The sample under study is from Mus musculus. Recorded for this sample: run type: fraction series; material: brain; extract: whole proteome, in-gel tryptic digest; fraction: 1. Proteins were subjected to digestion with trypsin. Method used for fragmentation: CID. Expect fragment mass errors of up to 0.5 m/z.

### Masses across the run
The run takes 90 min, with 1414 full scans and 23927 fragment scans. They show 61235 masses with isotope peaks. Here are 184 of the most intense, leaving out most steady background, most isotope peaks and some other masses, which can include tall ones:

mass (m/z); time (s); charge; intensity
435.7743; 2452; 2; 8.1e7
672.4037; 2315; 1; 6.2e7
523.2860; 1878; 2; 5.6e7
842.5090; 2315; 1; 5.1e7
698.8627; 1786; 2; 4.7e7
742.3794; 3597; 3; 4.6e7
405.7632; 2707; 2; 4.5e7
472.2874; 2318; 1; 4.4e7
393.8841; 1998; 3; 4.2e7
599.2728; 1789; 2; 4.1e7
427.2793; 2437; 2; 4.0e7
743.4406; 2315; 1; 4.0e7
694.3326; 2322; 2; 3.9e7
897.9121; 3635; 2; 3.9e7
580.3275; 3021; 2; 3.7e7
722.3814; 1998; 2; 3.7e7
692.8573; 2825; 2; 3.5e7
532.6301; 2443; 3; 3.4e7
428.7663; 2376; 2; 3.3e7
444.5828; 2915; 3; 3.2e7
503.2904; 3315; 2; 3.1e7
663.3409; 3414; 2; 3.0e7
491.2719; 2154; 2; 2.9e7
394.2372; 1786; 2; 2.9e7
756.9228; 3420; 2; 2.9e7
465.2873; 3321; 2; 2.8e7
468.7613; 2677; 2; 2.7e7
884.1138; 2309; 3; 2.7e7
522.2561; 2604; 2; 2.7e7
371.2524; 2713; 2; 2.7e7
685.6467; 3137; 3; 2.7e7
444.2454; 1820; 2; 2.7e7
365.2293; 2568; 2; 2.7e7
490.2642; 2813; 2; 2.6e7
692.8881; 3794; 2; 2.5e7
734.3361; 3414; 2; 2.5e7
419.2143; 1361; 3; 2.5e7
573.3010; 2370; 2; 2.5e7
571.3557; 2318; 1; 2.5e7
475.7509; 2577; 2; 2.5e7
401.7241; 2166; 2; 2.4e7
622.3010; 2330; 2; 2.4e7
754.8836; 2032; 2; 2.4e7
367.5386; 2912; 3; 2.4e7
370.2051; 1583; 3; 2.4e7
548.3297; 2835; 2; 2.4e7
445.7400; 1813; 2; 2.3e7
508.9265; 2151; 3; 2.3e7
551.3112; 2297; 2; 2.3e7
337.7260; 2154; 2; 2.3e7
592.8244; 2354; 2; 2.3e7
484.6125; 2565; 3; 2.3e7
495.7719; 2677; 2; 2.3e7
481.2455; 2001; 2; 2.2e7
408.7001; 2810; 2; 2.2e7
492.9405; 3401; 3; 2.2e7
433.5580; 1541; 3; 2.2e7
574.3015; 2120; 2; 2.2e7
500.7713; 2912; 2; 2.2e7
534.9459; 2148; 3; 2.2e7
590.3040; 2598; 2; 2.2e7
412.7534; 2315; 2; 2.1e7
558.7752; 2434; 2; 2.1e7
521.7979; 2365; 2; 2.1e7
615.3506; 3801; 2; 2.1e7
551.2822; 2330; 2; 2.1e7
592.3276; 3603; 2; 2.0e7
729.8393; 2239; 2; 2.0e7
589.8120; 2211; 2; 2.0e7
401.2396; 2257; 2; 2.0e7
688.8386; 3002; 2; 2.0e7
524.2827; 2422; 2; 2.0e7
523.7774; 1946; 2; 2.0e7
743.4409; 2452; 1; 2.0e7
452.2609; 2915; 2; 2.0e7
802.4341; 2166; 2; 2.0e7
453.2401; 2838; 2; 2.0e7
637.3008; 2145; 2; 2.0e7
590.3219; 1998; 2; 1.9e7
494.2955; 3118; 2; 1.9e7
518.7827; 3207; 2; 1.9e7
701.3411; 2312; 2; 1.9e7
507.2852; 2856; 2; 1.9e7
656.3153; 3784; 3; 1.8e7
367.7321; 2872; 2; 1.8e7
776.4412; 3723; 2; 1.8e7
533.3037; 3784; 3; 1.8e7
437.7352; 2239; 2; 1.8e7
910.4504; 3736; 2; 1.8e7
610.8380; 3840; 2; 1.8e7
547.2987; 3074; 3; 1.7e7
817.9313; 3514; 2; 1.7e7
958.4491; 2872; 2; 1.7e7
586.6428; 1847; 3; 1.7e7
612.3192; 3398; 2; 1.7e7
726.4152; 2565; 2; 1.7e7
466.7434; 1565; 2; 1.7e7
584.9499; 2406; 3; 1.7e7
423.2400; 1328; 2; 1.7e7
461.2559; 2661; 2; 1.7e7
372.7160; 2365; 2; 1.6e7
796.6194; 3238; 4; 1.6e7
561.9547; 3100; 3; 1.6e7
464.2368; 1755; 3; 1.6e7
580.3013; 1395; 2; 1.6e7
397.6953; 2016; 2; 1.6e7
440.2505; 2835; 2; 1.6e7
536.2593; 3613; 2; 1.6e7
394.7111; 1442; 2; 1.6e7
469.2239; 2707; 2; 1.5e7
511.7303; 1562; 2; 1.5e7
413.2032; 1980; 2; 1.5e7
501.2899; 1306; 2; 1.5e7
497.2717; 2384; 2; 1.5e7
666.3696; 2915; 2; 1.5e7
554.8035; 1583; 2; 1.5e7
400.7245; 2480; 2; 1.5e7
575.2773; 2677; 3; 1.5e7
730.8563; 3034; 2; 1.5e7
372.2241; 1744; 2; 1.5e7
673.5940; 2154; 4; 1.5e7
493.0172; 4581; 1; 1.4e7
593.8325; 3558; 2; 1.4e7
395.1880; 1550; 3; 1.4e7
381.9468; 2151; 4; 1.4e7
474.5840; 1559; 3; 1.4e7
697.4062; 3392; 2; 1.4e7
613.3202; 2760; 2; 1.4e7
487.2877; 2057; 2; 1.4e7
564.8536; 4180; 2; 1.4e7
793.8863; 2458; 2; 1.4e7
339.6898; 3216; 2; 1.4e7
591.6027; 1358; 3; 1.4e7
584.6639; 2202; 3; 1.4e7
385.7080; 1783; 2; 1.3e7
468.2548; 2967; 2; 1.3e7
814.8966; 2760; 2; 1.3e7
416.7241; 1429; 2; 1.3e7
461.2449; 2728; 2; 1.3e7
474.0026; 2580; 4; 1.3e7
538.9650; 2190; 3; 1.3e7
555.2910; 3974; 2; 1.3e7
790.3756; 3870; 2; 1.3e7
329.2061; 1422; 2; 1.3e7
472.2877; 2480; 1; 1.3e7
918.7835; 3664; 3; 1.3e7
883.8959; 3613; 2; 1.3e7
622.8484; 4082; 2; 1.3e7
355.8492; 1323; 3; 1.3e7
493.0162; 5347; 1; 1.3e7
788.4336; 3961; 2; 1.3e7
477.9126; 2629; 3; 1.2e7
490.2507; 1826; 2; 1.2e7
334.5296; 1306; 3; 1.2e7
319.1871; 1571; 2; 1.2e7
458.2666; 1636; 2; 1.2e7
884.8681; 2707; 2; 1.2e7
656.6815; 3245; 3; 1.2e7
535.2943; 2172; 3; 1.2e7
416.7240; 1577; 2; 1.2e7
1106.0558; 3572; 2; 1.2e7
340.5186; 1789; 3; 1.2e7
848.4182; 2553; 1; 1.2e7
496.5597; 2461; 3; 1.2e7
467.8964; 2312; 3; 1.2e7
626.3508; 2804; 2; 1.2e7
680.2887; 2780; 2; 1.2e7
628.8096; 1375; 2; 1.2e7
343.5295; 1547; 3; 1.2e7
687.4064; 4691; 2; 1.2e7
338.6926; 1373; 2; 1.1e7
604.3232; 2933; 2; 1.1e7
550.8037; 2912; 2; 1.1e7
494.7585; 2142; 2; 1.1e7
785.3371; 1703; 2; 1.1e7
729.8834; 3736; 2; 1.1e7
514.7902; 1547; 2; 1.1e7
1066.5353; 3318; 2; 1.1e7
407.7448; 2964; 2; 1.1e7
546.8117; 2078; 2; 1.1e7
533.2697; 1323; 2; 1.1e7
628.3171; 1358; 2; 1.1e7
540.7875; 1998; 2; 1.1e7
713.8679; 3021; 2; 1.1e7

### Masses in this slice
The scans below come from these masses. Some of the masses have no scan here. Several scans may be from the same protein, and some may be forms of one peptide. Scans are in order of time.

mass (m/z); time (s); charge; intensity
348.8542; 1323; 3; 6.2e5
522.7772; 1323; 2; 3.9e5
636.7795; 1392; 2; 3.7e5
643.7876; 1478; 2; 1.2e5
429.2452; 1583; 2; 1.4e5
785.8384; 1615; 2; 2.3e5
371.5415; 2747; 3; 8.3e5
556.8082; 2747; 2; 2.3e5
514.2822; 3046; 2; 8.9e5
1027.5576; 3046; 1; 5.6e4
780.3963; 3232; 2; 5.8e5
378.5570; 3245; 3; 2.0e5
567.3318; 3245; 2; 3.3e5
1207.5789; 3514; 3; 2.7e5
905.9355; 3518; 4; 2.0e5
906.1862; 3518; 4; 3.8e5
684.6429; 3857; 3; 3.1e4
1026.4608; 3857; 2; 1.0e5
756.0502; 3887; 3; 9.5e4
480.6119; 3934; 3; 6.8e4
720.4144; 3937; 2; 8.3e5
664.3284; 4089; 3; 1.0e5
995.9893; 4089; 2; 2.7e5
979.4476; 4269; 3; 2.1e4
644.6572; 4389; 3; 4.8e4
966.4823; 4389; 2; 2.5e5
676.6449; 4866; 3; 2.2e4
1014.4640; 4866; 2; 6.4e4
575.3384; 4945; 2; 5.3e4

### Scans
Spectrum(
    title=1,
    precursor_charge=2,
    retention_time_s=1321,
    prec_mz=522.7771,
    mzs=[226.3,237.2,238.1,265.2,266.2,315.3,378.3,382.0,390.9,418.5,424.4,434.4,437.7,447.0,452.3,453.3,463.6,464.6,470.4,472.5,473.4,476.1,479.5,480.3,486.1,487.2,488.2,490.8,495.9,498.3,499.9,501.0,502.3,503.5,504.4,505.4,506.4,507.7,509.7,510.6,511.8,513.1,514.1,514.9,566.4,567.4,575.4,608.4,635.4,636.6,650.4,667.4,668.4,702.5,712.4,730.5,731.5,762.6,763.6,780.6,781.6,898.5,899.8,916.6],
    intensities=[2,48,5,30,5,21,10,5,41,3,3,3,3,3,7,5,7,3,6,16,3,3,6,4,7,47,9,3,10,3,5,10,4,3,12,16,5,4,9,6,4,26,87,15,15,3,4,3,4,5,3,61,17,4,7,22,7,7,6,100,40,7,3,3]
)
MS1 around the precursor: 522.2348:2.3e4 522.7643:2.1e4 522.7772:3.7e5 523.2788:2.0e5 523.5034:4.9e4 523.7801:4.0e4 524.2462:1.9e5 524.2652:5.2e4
Potential peptides:
1. TYLTNHPAK | 99%
Labelled peaks: 315.3 [y(3)], 452.3 [y(4)], 566.4 [y(5)], 667.4 [y(6)], 780.6 [y(7)], 390.9 [y(7)^2+], 472.5 [y(8)^2+], 265.2 [b(2)], 378.3 [b(3)], 730.5 [b(6)], 898.5 [b(8)], 434.4 [y(4)-H2O], 650.4 [y(6)-NH3], 762.6 [y(7)-H2O], 575.4 [b(5)-H2O], 712.4 [b(6)-H2O], 237.2 [a(2)], 514.1 [precursor-H2O^2+], 567.4 [y(5) iso1], 668.4 [y(6) iso1], 731.5 [b(6) iso1], 781.6 [y(7) iso1]

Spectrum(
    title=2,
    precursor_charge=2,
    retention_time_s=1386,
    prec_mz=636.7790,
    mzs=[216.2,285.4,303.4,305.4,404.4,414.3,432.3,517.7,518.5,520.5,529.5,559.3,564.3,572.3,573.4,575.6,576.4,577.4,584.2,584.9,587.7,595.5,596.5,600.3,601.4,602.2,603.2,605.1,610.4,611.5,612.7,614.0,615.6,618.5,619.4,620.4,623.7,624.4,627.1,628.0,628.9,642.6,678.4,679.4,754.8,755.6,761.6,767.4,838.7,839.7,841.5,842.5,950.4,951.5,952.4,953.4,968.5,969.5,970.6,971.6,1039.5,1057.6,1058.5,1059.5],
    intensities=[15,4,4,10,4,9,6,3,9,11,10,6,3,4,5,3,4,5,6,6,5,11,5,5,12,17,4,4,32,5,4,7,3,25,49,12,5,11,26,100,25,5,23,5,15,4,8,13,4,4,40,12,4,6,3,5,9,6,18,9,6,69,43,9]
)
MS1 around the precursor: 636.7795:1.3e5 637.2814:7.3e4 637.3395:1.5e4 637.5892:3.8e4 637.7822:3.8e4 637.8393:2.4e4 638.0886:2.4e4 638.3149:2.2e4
Potential peptides:
1. SQSEYC[+57.0215]NVGTK | 99%
Labelled peaks: 305.4 [y(3)], 404.4 [y(4)], 518.5 [y(5)], 678.4 [y(6)], 841.5 [y(7)], 970.6 [y(8)], 1057.6 [y(9)], 529.5 [y(9)^2+], 216.2 [b(2)], 303.4 [b(3)], 432.3 [b(4)], 595.5 [b(5)], 968.5 [b(8)], 953.4 [y(8)-NH3], 1039.5 [y(9)-H2O], 520.5 [y(9)-H2O^2+], 285.4 [b(3)-H2O], 414.3 [b(4)-H2O], 577.4 [b(5)-H2O], 950.4 [b(8)-H2O], 951.5 [b(8)-NH3], 628.0 [precursor-H2O^2+], 596.5 [b(5) iso1], 679.4 [y(6) iso1], 842.5 [y(7) iso1], 969.5 [b(8) iso1], 971.6 [y(8) iso1], 1058.5 [y(9) iso1]

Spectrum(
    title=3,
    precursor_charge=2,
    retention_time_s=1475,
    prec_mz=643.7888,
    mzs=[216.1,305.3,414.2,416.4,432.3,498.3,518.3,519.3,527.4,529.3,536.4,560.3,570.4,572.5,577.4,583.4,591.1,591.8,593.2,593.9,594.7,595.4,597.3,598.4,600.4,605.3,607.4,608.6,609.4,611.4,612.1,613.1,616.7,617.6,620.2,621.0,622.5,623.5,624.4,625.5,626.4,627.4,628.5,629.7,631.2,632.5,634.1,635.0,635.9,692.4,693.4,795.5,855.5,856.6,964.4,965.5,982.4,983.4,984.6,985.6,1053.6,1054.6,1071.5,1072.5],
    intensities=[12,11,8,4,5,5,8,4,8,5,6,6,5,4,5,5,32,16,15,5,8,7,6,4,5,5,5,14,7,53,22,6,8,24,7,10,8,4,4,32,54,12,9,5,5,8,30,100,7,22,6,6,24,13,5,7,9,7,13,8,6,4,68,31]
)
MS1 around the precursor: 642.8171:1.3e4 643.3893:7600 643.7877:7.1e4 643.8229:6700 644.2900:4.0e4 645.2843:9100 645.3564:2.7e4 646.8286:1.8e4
Compared with scan 2, the neutral mass is about 14.02 Da heavier. Shared peaks include scan 2's b(2), b(4), b(5), y(3) and y(5). Moved by the same mass: scan 2's b(8) to 982.4, y(6) to 692.4, y(7) to 855.5, y(8) to 984.6, y(9) to 1071.5.
Potential peptides:
1. SQSEYC[+71.0371]NVGTK | 90%
Labelled peaks: 305.3 [y(3)], 518.3 [y(5)], 692.4 [y(6)], 855.5 [y(7)], 984.6 [y(8)], 1071.5 [y(9)], 536.4 [y(9)^2+], 600.4 [y(10)^2+], 216.1 [b(2)], 432.3 [b(4)], 595.4 [b(5)], 982.4 [b(8)], 1053.6 [y(9)-H2O], 414.2 [b(4)-H2O], 577.4 [b(5)-H2O], 964.4 [b(8)-H2O], 965.5 [b(8)-NH3], 635.0 [precursor-H2O^2+], 693.4 [y(6) iso1], 856.6 [y(7) iso1], 983.4 [b(8) iso1], 985.6 [y(8) iso1], 1054.6 [y(9)-H2O iso1], 1072.5 [y(9) iso1]

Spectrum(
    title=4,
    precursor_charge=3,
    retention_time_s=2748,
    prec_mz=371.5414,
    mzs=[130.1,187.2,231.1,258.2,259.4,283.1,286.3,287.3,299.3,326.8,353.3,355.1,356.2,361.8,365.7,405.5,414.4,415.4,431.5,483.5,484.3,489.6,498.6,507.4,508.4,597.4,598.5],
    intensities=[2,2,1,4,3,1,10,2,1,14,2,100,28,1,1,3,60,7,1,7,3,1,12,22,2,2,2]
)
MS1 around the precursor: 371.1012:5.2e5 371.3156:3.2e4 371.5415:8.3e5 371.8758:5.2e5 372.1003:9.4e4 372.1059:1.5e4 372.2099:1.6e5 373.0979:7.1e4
Potential peptides:
1. VWTELIHSK | 99%
Labelled peaks: 597.4 [y(5)], 414.4 [y(7)^2+], 507.4 [y(8)^2+], 286.3 [b(2)], 405.5 [y(7)-H2O^2+], 498.6 [y(8)-H2O^2+], 258.2 [a(2)], 355.1 [y(6)-H2O^2+ or y(6)-NH3^2+]

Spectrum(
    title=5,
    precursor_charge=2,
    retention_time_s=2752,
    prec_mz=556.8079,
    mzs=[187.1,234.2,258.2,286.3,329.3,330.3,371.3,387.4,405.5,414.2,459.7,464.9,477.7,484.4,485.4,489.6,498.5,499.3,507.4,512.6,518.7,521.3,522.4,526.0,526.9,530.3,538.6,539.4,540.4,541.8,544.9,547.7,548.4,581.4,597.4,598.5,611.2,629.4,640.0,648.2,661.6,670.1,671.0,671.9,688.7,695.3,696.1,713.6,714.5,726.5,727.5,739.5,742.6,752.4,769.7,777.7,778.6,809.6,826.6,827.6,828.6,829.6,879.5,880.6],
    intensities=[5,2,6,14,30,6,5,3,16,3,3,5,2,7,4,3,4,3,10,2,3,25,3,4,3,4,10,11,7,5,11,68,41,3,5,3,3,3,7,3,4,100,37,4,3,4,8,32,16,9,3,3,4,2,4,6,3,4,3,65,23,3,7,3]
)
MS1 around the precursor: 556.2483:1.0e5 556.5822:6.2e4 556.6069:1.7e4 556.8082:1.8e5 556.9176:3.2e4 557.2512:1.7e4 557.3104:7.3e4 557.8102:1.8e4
The same neutral mass as scan 4, in a different charge state and at about the same time. The peaks in common include that scan's b(2), y(5) and y(8)^2+.
Potential peptides:
1. VWTELIHSK | 99%
Labelled peaks: 234.2 [y(2)], 371.3 [y(3)], 484.4 [y(4)], 597.4 [y(5)], 726.5 [y(6)], 827.6 [y(7)], 507.4 [y(8)^2+], 286.3 [b(2)], 387.4 [b(3)], 629.4 [b(5)], 742.6 [b(6)], 879.5 [b(7)], 809.6 [y(7)-H2O], 405.5 [y(7)-H2O^2+], 258.2 [a(2)], 547.7 [precursor-H2O^2+], 727.5 [y(6) iso1], 828.6 [y(7) iso1], 880.6 [b(7) iso1]

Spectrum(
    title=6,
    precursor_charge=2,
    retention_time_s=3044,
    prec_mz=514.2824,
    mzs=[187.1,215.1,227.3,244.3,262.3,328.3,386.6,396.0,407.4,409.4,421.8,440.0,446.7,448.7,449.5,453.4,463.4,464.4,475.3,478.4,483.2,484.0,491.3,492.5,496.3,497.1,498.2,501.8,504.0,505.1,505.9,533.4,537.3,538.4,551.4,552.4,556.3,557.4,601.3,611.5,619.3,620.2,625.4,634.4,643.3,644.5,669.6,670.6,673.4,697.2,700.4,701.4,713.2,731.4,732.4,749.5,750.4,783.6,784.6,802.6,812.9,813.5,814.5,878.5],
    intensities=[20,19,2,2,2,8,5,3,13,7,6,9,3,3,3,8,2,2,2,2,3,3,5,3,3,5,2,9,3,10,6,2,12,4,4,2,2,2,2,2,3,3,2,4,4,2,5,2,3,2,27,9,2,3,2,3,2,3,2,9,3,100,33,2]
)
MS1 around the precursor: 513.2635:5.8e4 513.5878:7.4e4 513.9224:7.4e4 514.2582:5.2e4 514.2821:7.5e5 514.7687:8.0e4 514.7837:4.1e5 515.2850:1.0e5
Potential peptides:
1. TILYQFSR | 99%
Labelled peaks: 262.3 [y(2)], 409.4 [y(3)], 537.3 [y(4)], 700.4 [y(5)], 813.5 [y(6)], 407.4 [y(6)^2+], 215.1 [b(2)], 328.3 [b(3)], 491.3 [b(4)], 619.3 [b(5)], 749.5 [b(6)-NH3], 187.1 [a(2)], 538.4 [y(4) iso1], 701.4 [y(5) iso1], 814.5 [y(6) iso1]

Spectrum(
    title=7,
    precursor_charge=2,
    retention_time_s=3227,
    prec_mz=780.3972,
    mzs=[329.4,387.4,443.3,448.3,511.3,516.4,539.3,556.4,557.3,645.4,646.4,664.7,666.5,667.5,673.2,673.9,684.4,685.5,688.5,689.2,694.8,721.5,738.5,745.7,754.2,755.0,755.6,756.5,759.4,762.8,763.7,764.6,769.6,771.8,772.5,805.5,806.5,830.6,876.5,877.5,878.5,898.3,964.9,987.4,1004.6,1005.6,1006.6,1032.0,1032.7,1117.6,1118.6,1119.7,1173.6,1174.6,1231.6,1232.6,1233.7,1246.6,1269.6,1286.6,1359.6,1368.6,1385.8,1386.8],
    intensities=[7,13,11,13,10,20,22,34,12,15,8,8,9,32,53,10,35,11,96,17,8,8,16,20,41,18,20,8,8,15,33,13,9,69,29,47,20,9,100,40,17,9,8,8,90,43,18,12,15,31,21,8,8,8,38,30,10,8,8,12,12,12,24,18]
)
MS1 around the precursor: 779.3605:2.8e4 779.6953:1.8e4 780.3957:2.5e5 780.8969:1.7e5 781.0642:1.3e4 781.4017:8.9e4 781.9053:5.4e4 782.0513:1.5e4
Potential peptides:
1. TNINLQAC[+57.0215]EELVR | 99%
Labelled peaks: 387.4 [y(3)], 516.4 [y(4)], 645.4 [y(5)], 805.5 [y(6)], 876.5 [y(7)], 1004.6 [y(8)], 1117.6 [y(9)], 1231.6 [y(10)], 673.2 [y(11)^2+], 329.4 [b(3)], 443.3 [b(4)], 556.4 [b(5)], 684.4 [b(6)], 755.6 [b(7)], 1173.6 [b(10)], 1286.6 [b(11)], 1385.8 [b(12)], 987.4 [y(8)-NH3], 539.3 [b(5)-NH3], 666.5 [b(6)-H2O], 667.5 [b(6)-NH3], 738.5 [b(7)-NH3], 1269.6 [b(11)-NH3], 1368.6 [b(12)-NH3], 771.8 [precursor-H2O^2+], 557.3 [b(5) iso1], 646.4 [y(5) iso1], 685.5 [b(6) iso1], 756.5 [b(7) iso1], 806.5 [y(6) iso1], 877.5 [y(7) iso1], 1005.6 [y(8) iso1], 1118.6 [y(9) iso1], 1232.6 [y(10) iso1], 1386.8 [b(12) iso1]

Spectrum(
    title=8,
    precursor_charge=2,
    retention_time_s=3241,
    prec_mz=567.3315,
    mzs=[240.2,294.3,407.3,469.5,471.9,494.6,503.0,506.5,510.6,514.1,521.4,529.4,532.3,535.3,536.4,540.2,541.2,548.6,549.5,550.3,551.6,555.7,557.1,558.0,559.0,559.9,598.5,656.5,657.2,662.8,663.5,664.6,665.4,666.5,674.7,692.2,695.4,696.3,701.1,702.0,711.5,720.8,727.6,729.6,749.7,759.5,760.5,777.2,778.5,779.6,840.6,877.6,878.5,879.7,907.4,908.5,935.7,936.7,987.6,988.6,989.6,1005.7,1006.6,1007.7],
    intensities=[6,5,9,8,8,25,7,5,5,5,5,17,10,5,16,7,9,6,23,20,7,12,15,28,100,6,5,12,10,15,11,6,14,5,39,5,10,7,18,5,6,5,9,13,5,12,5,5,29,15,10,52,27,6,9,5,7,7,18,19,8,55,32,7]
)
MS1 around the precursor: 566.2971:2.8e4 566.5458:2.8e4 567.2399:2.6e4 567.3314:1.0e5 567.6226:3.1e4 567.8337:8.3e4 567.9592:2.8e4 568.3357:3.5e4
Potential peptides:
1. KQVLEELFK | 99%
Labelled peaks: 294.3 [y(2)], 407.3 [y(3)], 536.4 [y(4)], 665.4 [y(5)], 778.5 [y(6)], 877.6 [y(7)], 1005.7 [y(8)], 469.5 [b(4)], 598.5 [b(5)], 727.6 [b(6)], 840.6 [b(7)], 987.6 [b(8)], 988.6 [y(8)-NH3], 240.2 [b(2)-NH3], 494.6 [b(8)^2+ or y(8)-H2O^2+], 666.5 [y(5) iso1], 779.6 [y(6) iso1], 878.5 [y(7) iso1], 989.6 [y(8)-NH3 iso1], 1006.6 [y(8) iso1]

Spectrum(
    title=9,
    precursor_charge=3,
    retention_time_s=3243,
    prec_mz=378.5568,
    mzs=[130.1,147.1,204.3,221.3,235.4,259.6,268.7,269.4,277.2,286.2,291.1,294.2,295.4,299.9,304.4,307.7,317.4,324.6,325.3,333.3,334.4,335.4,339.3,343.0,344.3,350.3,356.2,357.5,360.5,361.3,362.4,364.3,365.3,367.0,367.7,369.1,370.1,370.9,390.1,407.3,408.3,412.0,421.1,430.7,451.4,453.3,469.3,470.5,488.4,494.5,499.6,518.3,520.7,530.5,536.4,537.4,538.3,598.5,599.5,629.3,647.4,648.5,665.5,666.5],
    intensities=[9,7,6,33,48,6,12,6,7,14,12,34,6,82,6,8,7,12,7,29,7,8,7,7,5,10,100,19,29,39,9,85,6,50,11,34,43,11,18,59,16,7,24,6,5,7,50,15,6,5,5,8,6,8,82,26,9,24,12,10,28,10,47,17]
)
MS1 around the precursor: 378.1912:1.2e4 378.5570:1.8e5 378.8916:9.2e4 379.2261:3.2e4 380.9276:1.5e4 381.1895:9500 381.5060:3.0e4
The same neutral mass as scan 8, at another charge and at about the same time. Recurring here: scan 8's b(4), b(5), y(2), y(3), y(4) and y(5).
Potential peptides:
1. KQVLEELFK | 99%
Labelled peaks: 147.1 [y(1)], 294.2 [y(2)], 407.3 [y(3)], 536.4 [y(4)], 268.7 [y(4)^2+], 665.5 [y(5)], 333.3 [y(5)^2+], 390.1 [y(6)^2+], 356.2 [b(3)], 469.3 [b(4)], 235.4 [b(4)^2+], 598.5 [b(5)], 299.9 [b(5)^2+], 364.3 [b(6)^2+], 421.1 [b(7)^2+], 130.1 [y(1)-NH3], 277.2 [y(2)-NH3], 647.4 [y(5)-H2O], 339.3 [b(3)-NH3], 408.3 [y(3) iso1], 470.5 [b(4) iso1], 537.4 [y(4) iso1], 599.5 [b(5) iso1], 648.5 [y(5)-H2O iso1], 666.5 [y(5) iso1]

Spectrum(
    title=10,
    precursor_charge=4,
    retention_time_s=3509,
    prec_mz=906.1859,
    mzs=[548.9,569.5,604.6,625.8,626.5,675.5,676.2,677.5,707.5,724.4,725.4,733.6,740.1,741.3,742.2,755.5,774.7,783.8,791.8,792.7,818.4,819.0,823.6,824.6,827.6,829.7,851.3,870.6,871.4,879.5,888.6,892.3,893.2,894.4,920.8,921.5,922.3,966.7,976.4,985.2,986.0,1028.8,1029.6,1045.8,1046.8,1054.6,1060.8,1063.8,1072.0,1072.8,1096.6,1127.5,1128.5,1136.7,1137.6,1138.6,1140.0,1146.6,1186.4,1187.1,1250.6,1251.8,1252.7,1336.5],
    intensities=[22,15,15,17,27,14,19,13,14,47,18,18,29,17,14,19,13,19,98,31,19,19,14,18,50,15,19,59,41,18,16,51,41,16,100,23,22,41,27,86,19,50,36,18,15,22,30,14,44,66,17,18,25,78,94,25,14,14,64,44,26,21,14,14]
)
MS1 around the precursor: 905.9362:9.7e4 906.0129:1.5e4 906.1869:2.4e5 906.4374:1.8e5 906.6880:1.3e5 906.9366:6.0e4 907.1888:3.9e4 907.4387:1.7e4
Potential peptides:
1. LASGNPAIVQDAIVESSEGEATQQEPEHGEDTIAK as its M+1 isotope | 90%
Labelled peaks: 676.2 [y(6)], 733.6 [y(7)], 870.6 [y(8)], 1096.6 [y(10)], 548.9 [y(10)^2+], 677.5 [y(12)^2+], 920.8 [y(17)^2+], 985.2 [y(18)^2+], 1028.8 [y(19)^2+], 1072.0 [y(20)^2+], 1136.7 [y(21)^2+], 1186.4 [y(22)^2+], 966.7 [y(27)^3+], 1146.6 [y(33)^3+], 724.4 [b(8)], 823.6 [b(9)], 1137.6 [b(12)], 1250.6 [b(13)], 725.4 [b(8) iso1], 871.4 [y(8) iso1], 1138.6 [b(12) iso1], 1251.8 [b(13) iso1]

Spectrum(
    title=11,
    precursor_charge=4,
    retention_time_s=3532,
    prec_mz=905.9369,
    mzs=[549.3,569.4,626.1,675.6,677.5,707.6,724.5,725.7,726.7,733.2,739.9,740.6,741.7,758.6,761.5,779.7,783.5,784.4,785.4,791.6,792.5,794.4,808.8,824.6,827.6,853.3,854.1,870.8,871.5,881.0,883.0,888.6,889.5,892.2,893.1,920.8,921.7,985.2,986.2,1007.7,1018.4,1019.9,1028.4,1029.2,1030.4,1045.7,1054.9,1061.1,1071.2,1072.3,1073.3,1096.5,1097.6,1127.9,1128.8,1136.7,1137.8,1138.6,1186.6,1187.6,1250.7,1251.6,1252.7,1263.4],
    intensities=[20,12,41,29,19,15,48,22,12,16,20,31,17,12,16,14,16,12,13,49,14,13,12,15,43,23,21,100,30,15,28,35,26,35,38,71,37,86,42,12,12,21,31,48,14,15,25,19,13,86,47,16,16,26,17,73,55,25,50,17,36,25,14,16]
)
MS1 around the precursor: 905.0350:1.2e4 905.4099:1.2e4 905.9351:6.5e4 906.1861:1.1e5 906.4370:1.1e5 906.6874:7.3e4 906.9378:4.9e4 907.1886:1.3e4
Potential peptides:
1. LASGNPAIVQDAIVESSEGEATQQEPEHGEDTIAK | 90%
Labelled peaks: 870.8 [y(8)], 1096.5 [y(10)], 677.5 [y(12)^2+], 920.8 [y(17)^2+], 985.2 [y(18)^2+], 1072.3 [y(20)^2+], 1136.7 [y(21)^2+], 724.5 [b(8)], 1250.7 [b(13)], 1263.4 [b(25)^2+], 707.6 [b(8)-NH3], 1251.6 [b(13) iso1]

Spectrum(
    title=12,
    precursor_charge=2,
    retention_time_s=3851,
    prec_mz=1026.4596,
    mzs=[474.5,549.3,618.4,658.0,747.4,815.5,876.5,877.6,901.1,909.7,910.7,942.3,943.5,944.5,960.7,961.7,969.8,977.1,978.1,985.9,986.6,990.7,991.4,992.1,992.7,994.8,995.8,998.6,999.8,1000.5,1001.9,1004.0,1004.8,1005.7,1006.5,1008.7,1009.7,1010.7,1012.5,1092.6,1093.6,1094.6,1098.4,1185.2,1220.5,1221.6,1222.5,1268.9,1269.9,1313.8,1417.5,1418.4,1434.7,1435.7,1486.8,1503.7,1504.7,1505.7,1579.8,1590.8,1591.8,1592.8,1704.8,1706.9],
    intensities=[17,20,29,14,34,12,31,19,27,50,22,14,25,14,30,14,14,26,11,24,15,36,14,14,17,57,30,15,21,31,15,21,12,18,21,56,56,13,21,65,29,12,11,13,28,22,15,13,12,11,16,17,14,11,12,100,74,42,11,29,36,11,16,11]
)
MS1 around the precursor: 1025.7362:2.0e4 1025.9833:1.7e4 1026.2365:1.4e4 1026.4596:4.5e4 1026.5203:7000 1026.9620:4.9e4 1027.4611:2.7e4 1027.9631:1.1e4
Potential peptides:
1. SM[+15.9949]LNSPWQSEEEGSWLR | 99%
Labelled peaks: 474.5 [y(3)], 618.4 [y(5)], 747.4 [y(6)], 876.5 [y(7)], 1092.6 [y(9)], 1220.5 [y(10)], 1503.7 [y(12)], 1590.8 [y(13)], 1704.8 [y(14)], 909.7 [y(15)^2+], 549.3 [b(5)], 1434.7 [b(12)], 815.5 [b(7)-NH3], 1417.5 [b(12)-NH3], 877.6 [y(7) iso1], 1093.6 [y(9) iso1], 1221.6 [y(10) iso1], 1418.4 [b(12)-NH3 iso1], 1435.7 [b(12) iso1], 1504.7 [y(12) iso1]

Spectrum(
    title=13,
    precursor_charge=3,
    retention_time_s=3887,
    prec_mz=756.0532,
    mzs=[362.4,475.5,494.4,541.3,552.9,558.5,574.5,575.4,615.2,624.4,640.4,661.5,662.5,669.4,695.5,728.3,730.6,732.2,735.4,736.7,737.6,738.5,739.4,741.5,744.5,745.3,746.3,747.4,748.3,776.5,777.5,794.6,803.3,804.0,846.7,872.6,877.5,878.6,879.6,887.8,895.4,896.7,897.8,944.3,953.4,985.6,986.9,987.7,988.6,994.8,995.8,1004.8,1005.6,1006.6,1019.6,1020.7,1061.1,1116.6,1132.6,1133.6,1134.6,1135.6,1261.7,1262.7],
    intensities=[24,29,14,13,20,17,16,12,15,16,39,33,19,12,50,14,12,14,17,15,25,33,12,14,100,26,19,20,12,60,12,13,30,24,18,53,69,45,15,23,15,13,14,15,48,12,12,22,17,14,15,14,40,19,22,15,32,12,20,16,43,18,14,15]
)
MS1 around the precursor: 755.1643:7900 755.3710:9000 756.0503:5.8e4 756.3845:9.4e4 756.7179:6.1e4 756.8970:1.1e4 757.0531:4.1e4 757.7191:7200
Potential peptides:
1. FKEGLSGGGWLEQTDSVLTNK | 99%
Labelled peaks: 362.4 [y(3)], 475.5 [y(4)], 574.5 [y(5)], 661.5 [y(6)], 877.5 [y(8)], 1005.6 [y(9)], 1134.6 [y(10)], 624.4 [y(11)^2+], 846.7 [y(16)^2+], 1019.6 [b(10)], 1132.6 [b(11)], 1261.7 [b(12)], 695.5 [b(13)^2+], 896.7 [b(17)^2+], 953.4 [b(18)^2+], 776.5 [y(7) or b(8)], 878.6 [y(8) iso1], 1006.6 [y(9) iso1], 1020.7 [b(10) iso1], 1133.6 [b(11) iso1], 1135.6 [y(10) iso1]

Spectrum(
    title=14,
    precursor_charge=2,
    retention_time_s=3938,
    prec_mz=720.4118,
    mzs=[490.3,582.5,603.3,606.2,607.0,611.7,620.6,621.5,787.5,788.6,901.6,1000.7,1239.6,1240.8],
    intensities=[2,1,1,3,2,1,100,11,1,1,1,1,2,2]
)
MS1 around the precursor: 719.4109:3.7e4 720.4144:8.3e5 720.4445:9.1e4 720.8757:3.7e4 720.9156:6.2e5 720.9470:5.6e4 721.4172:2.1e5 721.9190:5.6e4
Potential peptides:
1. TVPQQVALLDSLR | 90%
Labelled peaks: 490.3 [y(4)], 603.3 [y(5)], 1239.6 [y(11)], 620.6 [y(11)^2+], 1240.8 [y(11) iso1]

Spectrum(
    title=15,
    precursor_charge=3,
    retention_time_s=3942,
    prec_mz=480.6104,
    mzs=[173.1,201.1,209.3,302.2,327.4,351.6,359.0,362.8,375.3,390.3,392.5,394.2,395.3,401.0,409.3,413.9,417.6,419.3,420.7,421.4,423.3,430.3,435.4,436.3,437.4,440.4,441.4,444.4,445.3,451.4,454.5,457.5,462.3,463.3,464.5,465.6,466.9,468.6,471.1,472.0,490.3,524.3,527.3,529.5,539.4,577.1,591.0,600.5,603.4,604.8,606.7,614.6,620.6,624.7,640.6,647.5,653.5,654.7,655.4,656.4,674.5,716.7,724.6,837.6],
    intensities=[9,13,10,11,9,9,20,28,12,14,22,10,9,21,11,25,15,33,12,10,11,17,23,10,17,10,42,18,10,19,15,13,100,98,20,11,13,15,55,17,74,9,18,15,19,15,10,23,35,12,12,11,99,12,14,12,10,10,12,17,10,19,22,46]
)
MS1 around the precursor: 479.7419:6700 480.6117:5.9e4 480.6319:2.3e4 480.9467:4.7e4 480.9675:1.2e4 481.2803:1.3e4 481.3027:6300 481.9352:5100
The same neutral mass as scan 14, at another charge and at about the same time. The peaks in common include that scan's y(4), y(5) and y(11)^2+.
Potential peptides:
1. TVPQQVALLDSLR | 99%
Labelled peaks: 375.3 [y(3)], 490.3 [y(4)], 603.4 [y(5)], 716.7 [y(6)], 359.0 [y(6)^2+], 620.6 [y(11)^2+], 653.5 [b(6)], 327.4 [b(6)^2+], 724.6 [b(7)], 362.8 [b(7)^2+], 837.6 [b(8)], 419.3 [b(8)^2+], 577.1 [b(11)^2+], 409.3 [b(4)-NH3]

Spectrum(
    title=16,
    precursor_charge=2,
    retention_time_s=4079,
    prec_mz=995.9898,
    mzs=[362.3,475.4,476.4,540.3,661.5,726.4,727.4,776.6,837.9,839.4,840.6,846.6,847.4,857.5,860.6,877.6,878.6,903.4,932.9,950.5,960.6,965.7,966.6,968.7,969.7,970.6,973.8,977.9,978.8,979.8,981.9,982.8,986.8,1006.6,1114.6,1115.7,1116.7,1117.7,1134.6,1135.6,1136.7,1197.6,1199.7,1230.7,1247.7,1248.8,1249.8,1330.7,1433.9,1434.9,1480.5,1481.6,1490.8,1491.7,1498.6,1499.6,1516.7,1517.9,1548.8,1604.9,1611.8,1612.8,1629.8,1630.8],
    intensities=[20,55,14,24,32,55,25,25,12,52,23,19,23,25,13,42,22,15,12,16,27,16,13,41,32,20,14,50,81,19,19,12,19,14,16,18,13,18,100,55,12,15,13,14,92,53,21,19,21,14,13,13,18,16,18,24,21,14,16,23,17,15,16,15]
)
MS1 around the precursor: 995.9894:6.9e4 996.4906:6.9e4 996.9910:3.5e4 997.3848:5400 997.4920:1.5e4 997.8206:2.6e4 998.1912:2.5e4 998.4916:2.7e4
Against scan 13, this peptide measures about 275.17 Da lighter. The peaks in common include that scan's y(3), y(4), y(6), y(8), y(10) and y(16)^2+. Shifted by that mass: scan 13's b(11) to 857.5 (b(9) here).
Potential peptides:
1. EGLSGGGWLEQTDSVLTNK | 99%
Labelled peaks: 362.3 [y(3)], 475.4 [y(4)], 661.5 [y(6)], 776.6 [y(7)], 877.6 [y(8)], 1134.6 [y(10)], 1247.7 [y(11)], 1433.9 [y(12)], 1490.8 [y(13)], 1604.9 [y(15)], 846.6 [y(16)^2+], 857.5 [b(9)], 1114.6 [b(11)], 1330.7 [b(13)], 1516.7 [b(15)], 1629.8 [b(16)], 1117.7 [y(10)-NH3], 1230.7 [y(11)-NH3], 540.3 [b(7)-H2O], 726.4 [b(8)-H2O], 1197.6 [b(12)-H2O], 1611.8 [b(16)-H2O], 476.4 [y(4) iso1], 727.4 [b(8)-H2O iso1], 878.6 [y(8) iso1], 1135.6 [y(10) iso1], 1248.8 [y(11) iso1], 1434.9 [y(12) iso1], 1491.7 [y(13) iso1], 1517.9 [b(15) iso1], 1630.8 [b(16) iso1]

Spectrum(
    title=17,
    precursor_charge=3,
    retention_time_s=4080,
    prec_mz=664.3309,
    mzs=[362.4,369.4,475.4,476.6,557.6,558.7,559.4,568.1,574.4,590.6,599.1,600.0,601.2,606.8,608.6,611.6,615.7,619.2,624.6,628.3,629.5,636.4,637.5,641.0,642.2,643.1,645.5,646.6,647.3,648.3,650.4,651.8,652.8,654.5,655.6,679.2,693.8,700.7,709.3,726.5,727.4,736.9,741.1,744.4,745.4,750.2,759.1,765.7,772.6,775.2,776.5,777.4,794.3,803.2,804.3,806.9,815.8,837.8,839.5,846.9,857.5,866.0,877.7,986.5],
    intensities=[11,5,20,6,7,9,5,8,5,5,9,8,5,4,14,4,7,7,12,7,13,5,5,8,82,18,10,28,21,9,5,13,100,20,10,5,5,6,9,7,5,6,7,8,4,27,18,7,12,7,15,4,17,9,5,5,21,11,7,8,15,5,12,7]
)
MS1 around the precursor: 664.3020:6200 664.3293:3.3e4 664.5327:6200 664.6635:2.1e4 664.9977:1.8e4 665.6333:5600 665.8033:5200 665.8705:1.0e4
Same neutral mass as scan 16, at another charge and at about the same time. Recurring here: that scan's b(9), y(3), y(4), y(7) and y(8).
Potential peptides:
1. EGLSGGGWLEQTDSVLTNK | 99%
Labelled peaks: 362.4 [y(3)], 475.4 [y(4)], 574.4 [y(5)], 776.5 [y(7)], 877.7 [y(8)], 624.6 [y(11)^2+], 803.2 [y(15)^2+], 744.4 [b(8)], 857.5 [b(9)], 986.5 [b(10)], 608.6 [b(12)^2+], 759.1 [b(15)^2+], 815.8 [b(16)^2+], 866.0 [b(17)^2+], 726.5 [b(8)-H2O], 839.5 [b(9)-H2O], 476.6 [y(4) iso1], 745.4 [b(8) iso1], 777.4 [y(7) iso1]

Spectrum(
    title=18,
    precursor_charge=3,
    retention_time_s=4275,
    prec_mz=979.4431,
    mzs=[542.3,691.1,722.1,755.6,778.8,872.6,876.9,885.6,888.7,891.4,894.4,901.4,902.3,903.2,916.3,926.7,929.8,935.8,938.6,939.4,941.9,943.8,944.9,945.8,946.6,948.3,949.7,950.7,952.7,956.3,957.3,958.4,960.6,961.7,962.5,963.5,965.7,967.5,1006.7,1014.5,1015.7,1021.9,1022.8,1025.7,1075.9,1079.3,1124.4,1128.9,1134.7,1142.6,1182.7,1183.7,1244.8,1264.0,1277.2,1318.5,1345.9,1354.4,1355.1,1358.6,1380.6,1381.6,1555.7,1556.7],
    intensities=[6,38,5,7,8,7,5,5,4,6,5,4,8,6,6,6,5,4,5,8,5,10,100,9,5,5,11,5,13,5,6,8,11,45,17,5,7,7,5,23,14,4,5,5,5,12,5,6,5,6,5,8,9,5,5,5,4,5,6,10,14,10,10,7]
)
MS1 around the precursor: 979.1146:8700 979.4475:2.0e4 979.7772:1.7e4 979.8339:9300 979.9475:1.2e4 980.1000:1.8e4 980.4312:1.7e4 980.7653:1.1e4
Potential peptides:
1. MTTWHIMIPSDIEPDGGYSQDISEGR as its M+1 isotope | 50%
Labelled peaks: 891.4 [y(8)], 1380.6 [y(13)], 691.1 [y(13)^2+], 755.6 [y(14)^2+], 961.7 [y(18)^2+], 901.4 [b(7)], 1014.5 [b(8)], 1555.7 [b(13)], 778.8 [b(13)^2+], 1244.8 [b(22)^2+], 1015.7 [b(8) iso1], 1381.6 [y(13) iso1], 1556.7 [b(13) iso1]

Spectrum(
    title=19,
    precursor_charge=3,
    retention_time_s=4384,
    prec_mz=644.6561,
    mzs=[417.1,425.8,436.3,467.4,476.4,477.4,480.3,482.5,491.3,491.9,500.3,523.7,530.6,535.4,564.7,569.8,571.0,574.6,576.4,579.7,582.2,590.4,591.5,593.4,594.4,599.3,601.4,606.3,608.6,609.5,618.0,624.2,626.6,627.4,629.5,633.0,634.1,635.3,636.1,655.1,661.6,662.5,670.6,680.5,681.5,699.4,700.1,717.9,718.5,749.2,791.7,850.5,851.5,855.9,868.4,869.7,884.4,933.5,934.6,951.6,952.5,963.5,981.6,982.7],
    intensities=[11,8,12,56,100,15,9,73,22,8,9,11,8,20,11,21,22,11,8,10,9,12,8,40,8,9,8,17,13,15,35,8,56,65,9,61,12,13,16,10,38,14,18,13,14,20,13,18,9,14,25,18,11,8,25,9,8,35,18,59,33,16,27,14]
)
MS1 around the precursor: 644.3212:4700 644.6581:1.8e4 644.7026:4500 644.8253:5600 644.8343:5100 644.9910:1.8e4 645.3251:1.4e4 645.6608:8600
Potential peptides:
1. FGQFISSTLPTFAVC[+57.0215]EK | 99%
Labelled peaks: 436.3 [y(3)], 535.4 [y(4)], 606.3 [y(5)], 951.6 [y(8)], 476.4 [y(8)^2+], 670.6 [y(12)^2+], 480.3 [b(4)], 593.4 [b(5)], 680.5 [b(6)], 868.4 [b(8)], 981.6 [b(9)], 590.4 [b(11)^2+], 699.4 [b(13)^2+], 576.4 [b(5)-NH3], 482.5 [b(9)-H2O^2+], 594.4 [b(5) iso1], 952.5 [y(8) iso1], 982.7 [b(9) iso1]

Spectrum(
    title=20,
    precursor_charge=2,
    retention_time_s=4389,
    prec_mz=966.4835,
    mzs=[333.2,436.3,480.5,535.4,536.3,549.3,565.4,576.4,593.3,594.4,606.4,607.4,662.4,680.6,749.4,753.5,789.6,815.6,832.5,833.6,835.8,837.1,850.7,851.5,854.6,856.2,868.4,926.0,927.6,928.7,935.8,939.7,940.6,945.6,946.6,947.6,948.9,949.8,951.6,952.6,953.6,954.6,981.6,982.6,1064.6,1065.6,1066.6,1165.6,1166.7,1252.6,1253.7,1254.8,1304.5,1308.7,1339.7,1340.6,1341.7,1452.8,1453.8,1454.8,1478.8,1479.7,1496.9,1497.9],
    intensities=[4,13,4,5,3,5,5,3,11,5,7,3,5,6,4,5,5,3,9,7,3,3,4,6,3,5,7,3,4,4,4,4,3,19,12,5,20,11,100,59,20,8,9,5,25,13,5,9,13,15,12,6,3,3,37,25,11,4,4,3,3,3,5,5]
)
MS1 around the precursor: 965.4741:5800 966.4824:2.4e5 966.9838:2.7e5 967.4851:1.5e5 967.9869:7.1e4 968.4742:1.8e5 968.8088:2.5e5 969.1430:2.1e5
Same neutral mass as scan 19, in a different charge state and at about the same time. The peaks in common include scan 19's b(5), b(8), b(9), y(3), y(4), y(5) and y(8).
Potential peptides:
1. FGQFISSTLPTFAVC[+57.0215]EK | 99%
Labelled peaks: 436.3 [y(3)], 535.4 [y(4)], 606.4 [y(5)], 753.5 [y(6)], 951.6 [y(8)], 1064.6 [y(9)], 1165.6 [y(10)], 1252.6 [y(11)], 1339.7 [y(12)], 1452.8 [y(13)], 333.2 [b(3)], 593.3 [b(5)], 868.4 [b(8)], 981.6 [b(9)], 1496.9 [b(14)], 576.4 [b(5)-NH3], 662.4 [b(6)-H2O], 749.4 [b(7)-H2O], 851.5 [b(8)-NH3], 1308.7 [b(12)-H2O], 1478.8 [b(14)-H2O], 565.4 [a(5)], 594.4 [b(5) iso1], 607.4 [y(5) iso1], 952.6 [y(8) iso1], 982.6 [b(9) iso1], 1065.6 [y(9) iso1], 1253.7 [y(11) iso1], 1340.6 [y(12) iso1], 1453.8 [y(13) iso1], 1497.9 [b(14) iso1]

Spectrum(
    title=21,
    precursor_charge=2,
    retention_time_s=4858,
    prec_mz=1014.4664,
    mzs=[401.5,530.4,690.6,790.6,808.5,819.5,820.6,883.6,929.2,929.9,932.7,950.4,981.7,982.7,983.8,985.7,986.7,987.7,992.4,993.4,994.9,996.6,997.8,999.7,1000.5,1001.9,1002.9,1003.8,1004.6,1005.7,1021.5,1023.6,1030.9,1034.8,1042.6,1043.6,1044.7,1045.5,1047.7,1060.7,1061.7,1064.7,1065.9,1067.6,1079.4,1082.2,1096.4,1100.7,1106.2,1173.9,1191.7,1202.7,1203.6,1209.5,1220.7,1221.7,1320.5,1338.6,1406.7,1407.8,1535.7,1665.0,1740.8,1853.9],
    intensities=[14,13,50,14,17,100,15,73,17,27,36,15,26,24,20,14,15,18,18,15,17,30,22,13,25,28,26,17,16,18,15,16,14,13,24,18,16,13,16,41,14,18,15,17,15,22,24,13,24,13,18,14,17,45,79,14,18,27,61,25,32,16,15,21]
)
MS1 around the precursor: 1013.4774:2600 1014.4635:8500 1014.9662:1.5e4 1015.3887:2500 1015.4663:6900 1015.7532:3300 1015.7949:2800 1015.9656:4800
Potential peptides:
1. YVTEEWC[+57.0215]QIEC[+57.0215]ELLR | 99%
Labelled peaks: 401.5 [y(3)], 530.4 [y(4)], 690.6 [y(5)], 819.5 [y(6)], 932.7 [y(7)], 1060.7 [y(8)], 1220.7 [y(9)], 1406.7 [y(10)], 1535.7 [y(11)], 1665.0 [y(12)], 883.6 [y(13)^2+], 808.5 [b(6)], 1096.4 [b(8)], 1209.5 [b(9)], 1338.6 [b(10)], 1740.8 [b(13)], 1853.9 [b(14)], 1042.6 [y(8)-H2O], 1202.7 [y(9)-H2O], 1203.6 [y(9)-NH3], 790.6 [b(6)-H2O], 950.4 [b(7)-H2O], 1079.4 [b(8)-NH3], 1191.7 [b(9)-H2O], 1320.5 [b(10)-H2O], 1005.7 [precursor-H2O^2+], 820.6 [y(6) iso1], 1043.6 [y(8)-H2O iso1], 1061.7 [y(8) iso1], 1221.7 [y(9) iso1], 1407.8 [y(10) iso1]

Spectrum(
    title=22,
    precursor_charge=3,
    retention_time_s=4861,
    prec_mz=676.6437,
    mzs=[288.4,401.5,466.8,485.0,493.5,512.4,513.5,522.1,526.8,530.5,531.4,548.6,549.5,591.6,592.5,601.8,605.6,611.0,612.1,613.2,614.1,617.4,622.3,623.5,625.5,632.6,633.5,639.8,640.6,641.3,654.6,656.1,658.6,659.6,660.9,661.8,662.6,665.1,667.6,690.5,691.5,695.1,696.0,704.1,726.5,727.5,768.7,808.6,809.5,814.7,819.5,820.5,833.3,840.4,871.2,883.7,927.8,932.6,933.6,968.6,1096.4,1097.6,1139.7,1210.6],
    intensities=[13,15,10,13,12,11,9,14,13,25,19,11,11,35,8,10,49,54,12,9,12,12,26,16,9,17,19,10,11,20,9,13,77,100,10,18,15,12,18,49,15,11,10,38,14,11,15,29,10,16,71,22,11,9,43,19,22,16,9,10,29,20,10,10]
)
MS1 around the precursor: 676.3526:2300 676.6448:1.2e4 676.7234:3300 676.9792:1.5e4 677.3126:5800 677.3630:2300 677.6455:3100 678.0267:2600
The same neutral mass as scan 21, in a different charge state and at about the same time. The peaks in common include scan 21's b(6), b(8), y(3), y(4), y(5), y(6), y(7) and y(13)^2+.
Potential peptides:
1. YVTEEWC[+57.0215]QIEC[+57.0215]ELLR | 99%
Labelled peaks: 288.4 [y(2)], 401.5 [y(3)], 530.5 [y(4)], 690.5 [y(5)], 819.5 [y(6)], 932.6 [y(7)], 466.8 [y(7)^2+], 611.0 [y(9)^2+], 704.1 [y(10)^2+], 768.7 [y(11)^2+], 833.3 [y(12)^2+], 883.7 [y(13)^2+], 493.5 [b(4)], 622.3 [b(5)], 808.6 [b(6)], 968.6 [b(7)], 485.0 [b(7)^2+], 1096.4 [b(8)], 605.6 [b(9)^2+], 814.7 [b(12)^2+], 871.2 [b(13)^2+], 927.8 [b(14)^2+], 512.4 [y(4)-H2O], 691.5 [y(5) iso1], 809.5 [b(6) iso1], 820.5 [y(6) iso1], 933.6 [y(7) iso1], 1097.6 [b(8) iso1]

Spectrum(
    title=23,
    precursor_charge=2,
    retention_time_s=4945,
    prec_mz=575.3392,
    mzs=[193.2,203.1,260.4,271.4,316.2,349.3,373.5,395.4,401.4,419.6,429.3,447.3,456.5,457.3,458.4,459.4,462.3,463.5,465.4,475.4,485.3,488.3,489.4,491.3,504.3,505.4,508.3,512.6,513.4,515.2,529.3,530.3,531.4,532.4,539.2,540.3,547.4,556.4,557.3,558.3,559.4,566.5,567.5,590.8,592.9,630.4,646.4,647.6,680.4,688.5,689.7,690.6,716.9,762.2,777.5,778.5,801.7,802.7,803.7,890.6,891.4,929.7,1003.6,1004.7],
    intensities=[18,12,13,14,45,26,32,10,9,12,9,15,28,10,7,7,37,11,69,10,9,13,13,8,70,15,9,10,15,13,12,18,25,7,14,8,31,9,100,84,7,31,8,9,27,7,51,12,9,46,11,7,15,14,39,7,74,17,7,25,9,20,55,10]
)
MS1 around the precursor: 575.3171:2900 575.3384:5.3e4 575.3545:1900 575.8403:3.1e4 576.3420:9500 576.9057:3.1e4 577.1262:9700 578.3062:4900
Potential peptides:
1. GYQLLAMLLK | 99%
Labelled peaks: 260.4 [y(2)], 373.5 [y(3)], 504.3 [y(4)], 688.5 [y(6)], 801.7 [y(7)], 401.4 [y(7)^2+], 929.7 [y(8)], 465.4 [y(8)^2+], 349.3 [b(3)], 462.3 [b(4)], 646.4 [b(6)], 777.5 [b(7)], 890.6 [b(8)], 1003.6 [b(9)], 203.1 [b(2)-H2O], 193.2 [a(2)], 566.5 [precursor-H2O^2+], 463.5 [b(4) iso1], 505.4 [y(4) iso1], 647.6 [b(6) iso1], 689.7 [y(6) iso1], 778.5 [b(7) iso1], 802.7 [y(7) iso1], 891.4 [b(8) iso1], 1004.7 [b(9) iso1]

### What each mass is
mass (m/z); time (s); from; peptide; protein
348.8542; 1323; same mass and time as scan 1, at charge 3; TYLTNHPAK; Wdfy3
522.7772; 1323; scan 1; TYLTNHPAK; Wdfy3
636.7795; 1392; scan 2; SQSEYC[+57.0215]NVGTK; Wdfy3
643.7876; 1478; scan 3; SQSEYC[+71.0371]NVGTK; Wdfy3
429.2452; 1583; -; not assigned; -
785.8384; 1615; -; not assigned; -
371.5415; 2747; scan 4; VWTELIHSK; Wdfy3
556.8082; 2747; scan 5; VWTELIHSK; Wdfy3
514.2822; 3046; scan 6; TILYQFSR; Wdfy3
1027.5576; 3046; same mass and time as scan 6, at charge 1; TILYQFSR; Wdfy3
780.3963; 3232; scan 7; TNINLQAC[+57.0215]EELVR; Wdfy3
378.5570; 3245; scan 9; KQVLEELFK; Wdfy3
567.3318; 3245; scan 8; KQVLEELFK; Wdfy3
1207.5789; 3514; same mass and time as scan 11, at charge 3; LASGNPAIVQDAIVESSEGEATQQEPEHGEDTIAK; Wdfy3
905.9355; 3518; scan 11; LASGNPAIVQDAIVESSEGEATQQEPEHGEDTIAK; Wdfy3
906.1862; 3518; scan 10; LASGNPAIVQDAIVESSEGEATQQEPEHGEDTIAK as its M+1 isotope; Wdfy3
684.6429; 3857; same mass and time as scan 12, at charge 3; SM[+15.9949]LNSPWQSEEEGSWLR; Wdfy3
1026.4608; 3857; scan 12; SM[+15.9949]LNSPWQSEEEGSWLR; Wdfy3
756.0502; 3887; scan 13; FKEGLSGGGWLEQTDSVLTNK; Wdfy3
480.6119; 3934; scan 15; TVPQQVALLDSLR; Wdfy3
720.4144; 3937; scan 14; TVPQQVALLDSLR; Wdfy3
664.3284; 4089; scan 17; EGLSGGGWLEQTDSVLTNK; Wdfy3
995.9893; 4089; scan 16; EGLSGGGWLEQTDSVLTNK; Wdfy3
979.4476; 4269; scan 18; MTTWHIMIPSDIEPDGGYSQDISEGR as its M+1 isotope (uncertain); Wdfy3, if the peptide is right
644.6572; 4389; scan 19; FGQFISSTLPTFAVC[+57.0215]EK; Wdfy3
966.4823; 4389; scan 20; FGQFISSTLPTFAVC[+57.0215]EK; Wdfy3
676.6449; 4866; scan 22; YVTEEWC[+57.0215]QIEC[+57.0215]ELLR; Wdfy3
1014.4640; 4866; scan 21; YVTEEWC[+57.0215]QIEC[+57.0215]ELLR; Wdfy3
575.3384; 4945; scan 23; GYQLLAMLLK; Wdfy3

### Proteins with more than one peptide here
- Scans 1, 2, 3, 4, 5, 6, 7, 8, 9, 10, 11, 12, 13, 14, 15, 16, 17, 19, 20, 21, 22 and 23: 14 peptides of WD repeat and FYVE domain-containing protein 3 (Wdfy3, Q6VNB8). These scans cover residues 1453-1462, 1586-1602, 1652-1664, 1704-1724, 1849-1865, 1940-1959, 2098-2105, 2109-2121, 2202-2219, 2338-2352 and 2426-2460 of its 3508 residues. Scan 18 may belong here too.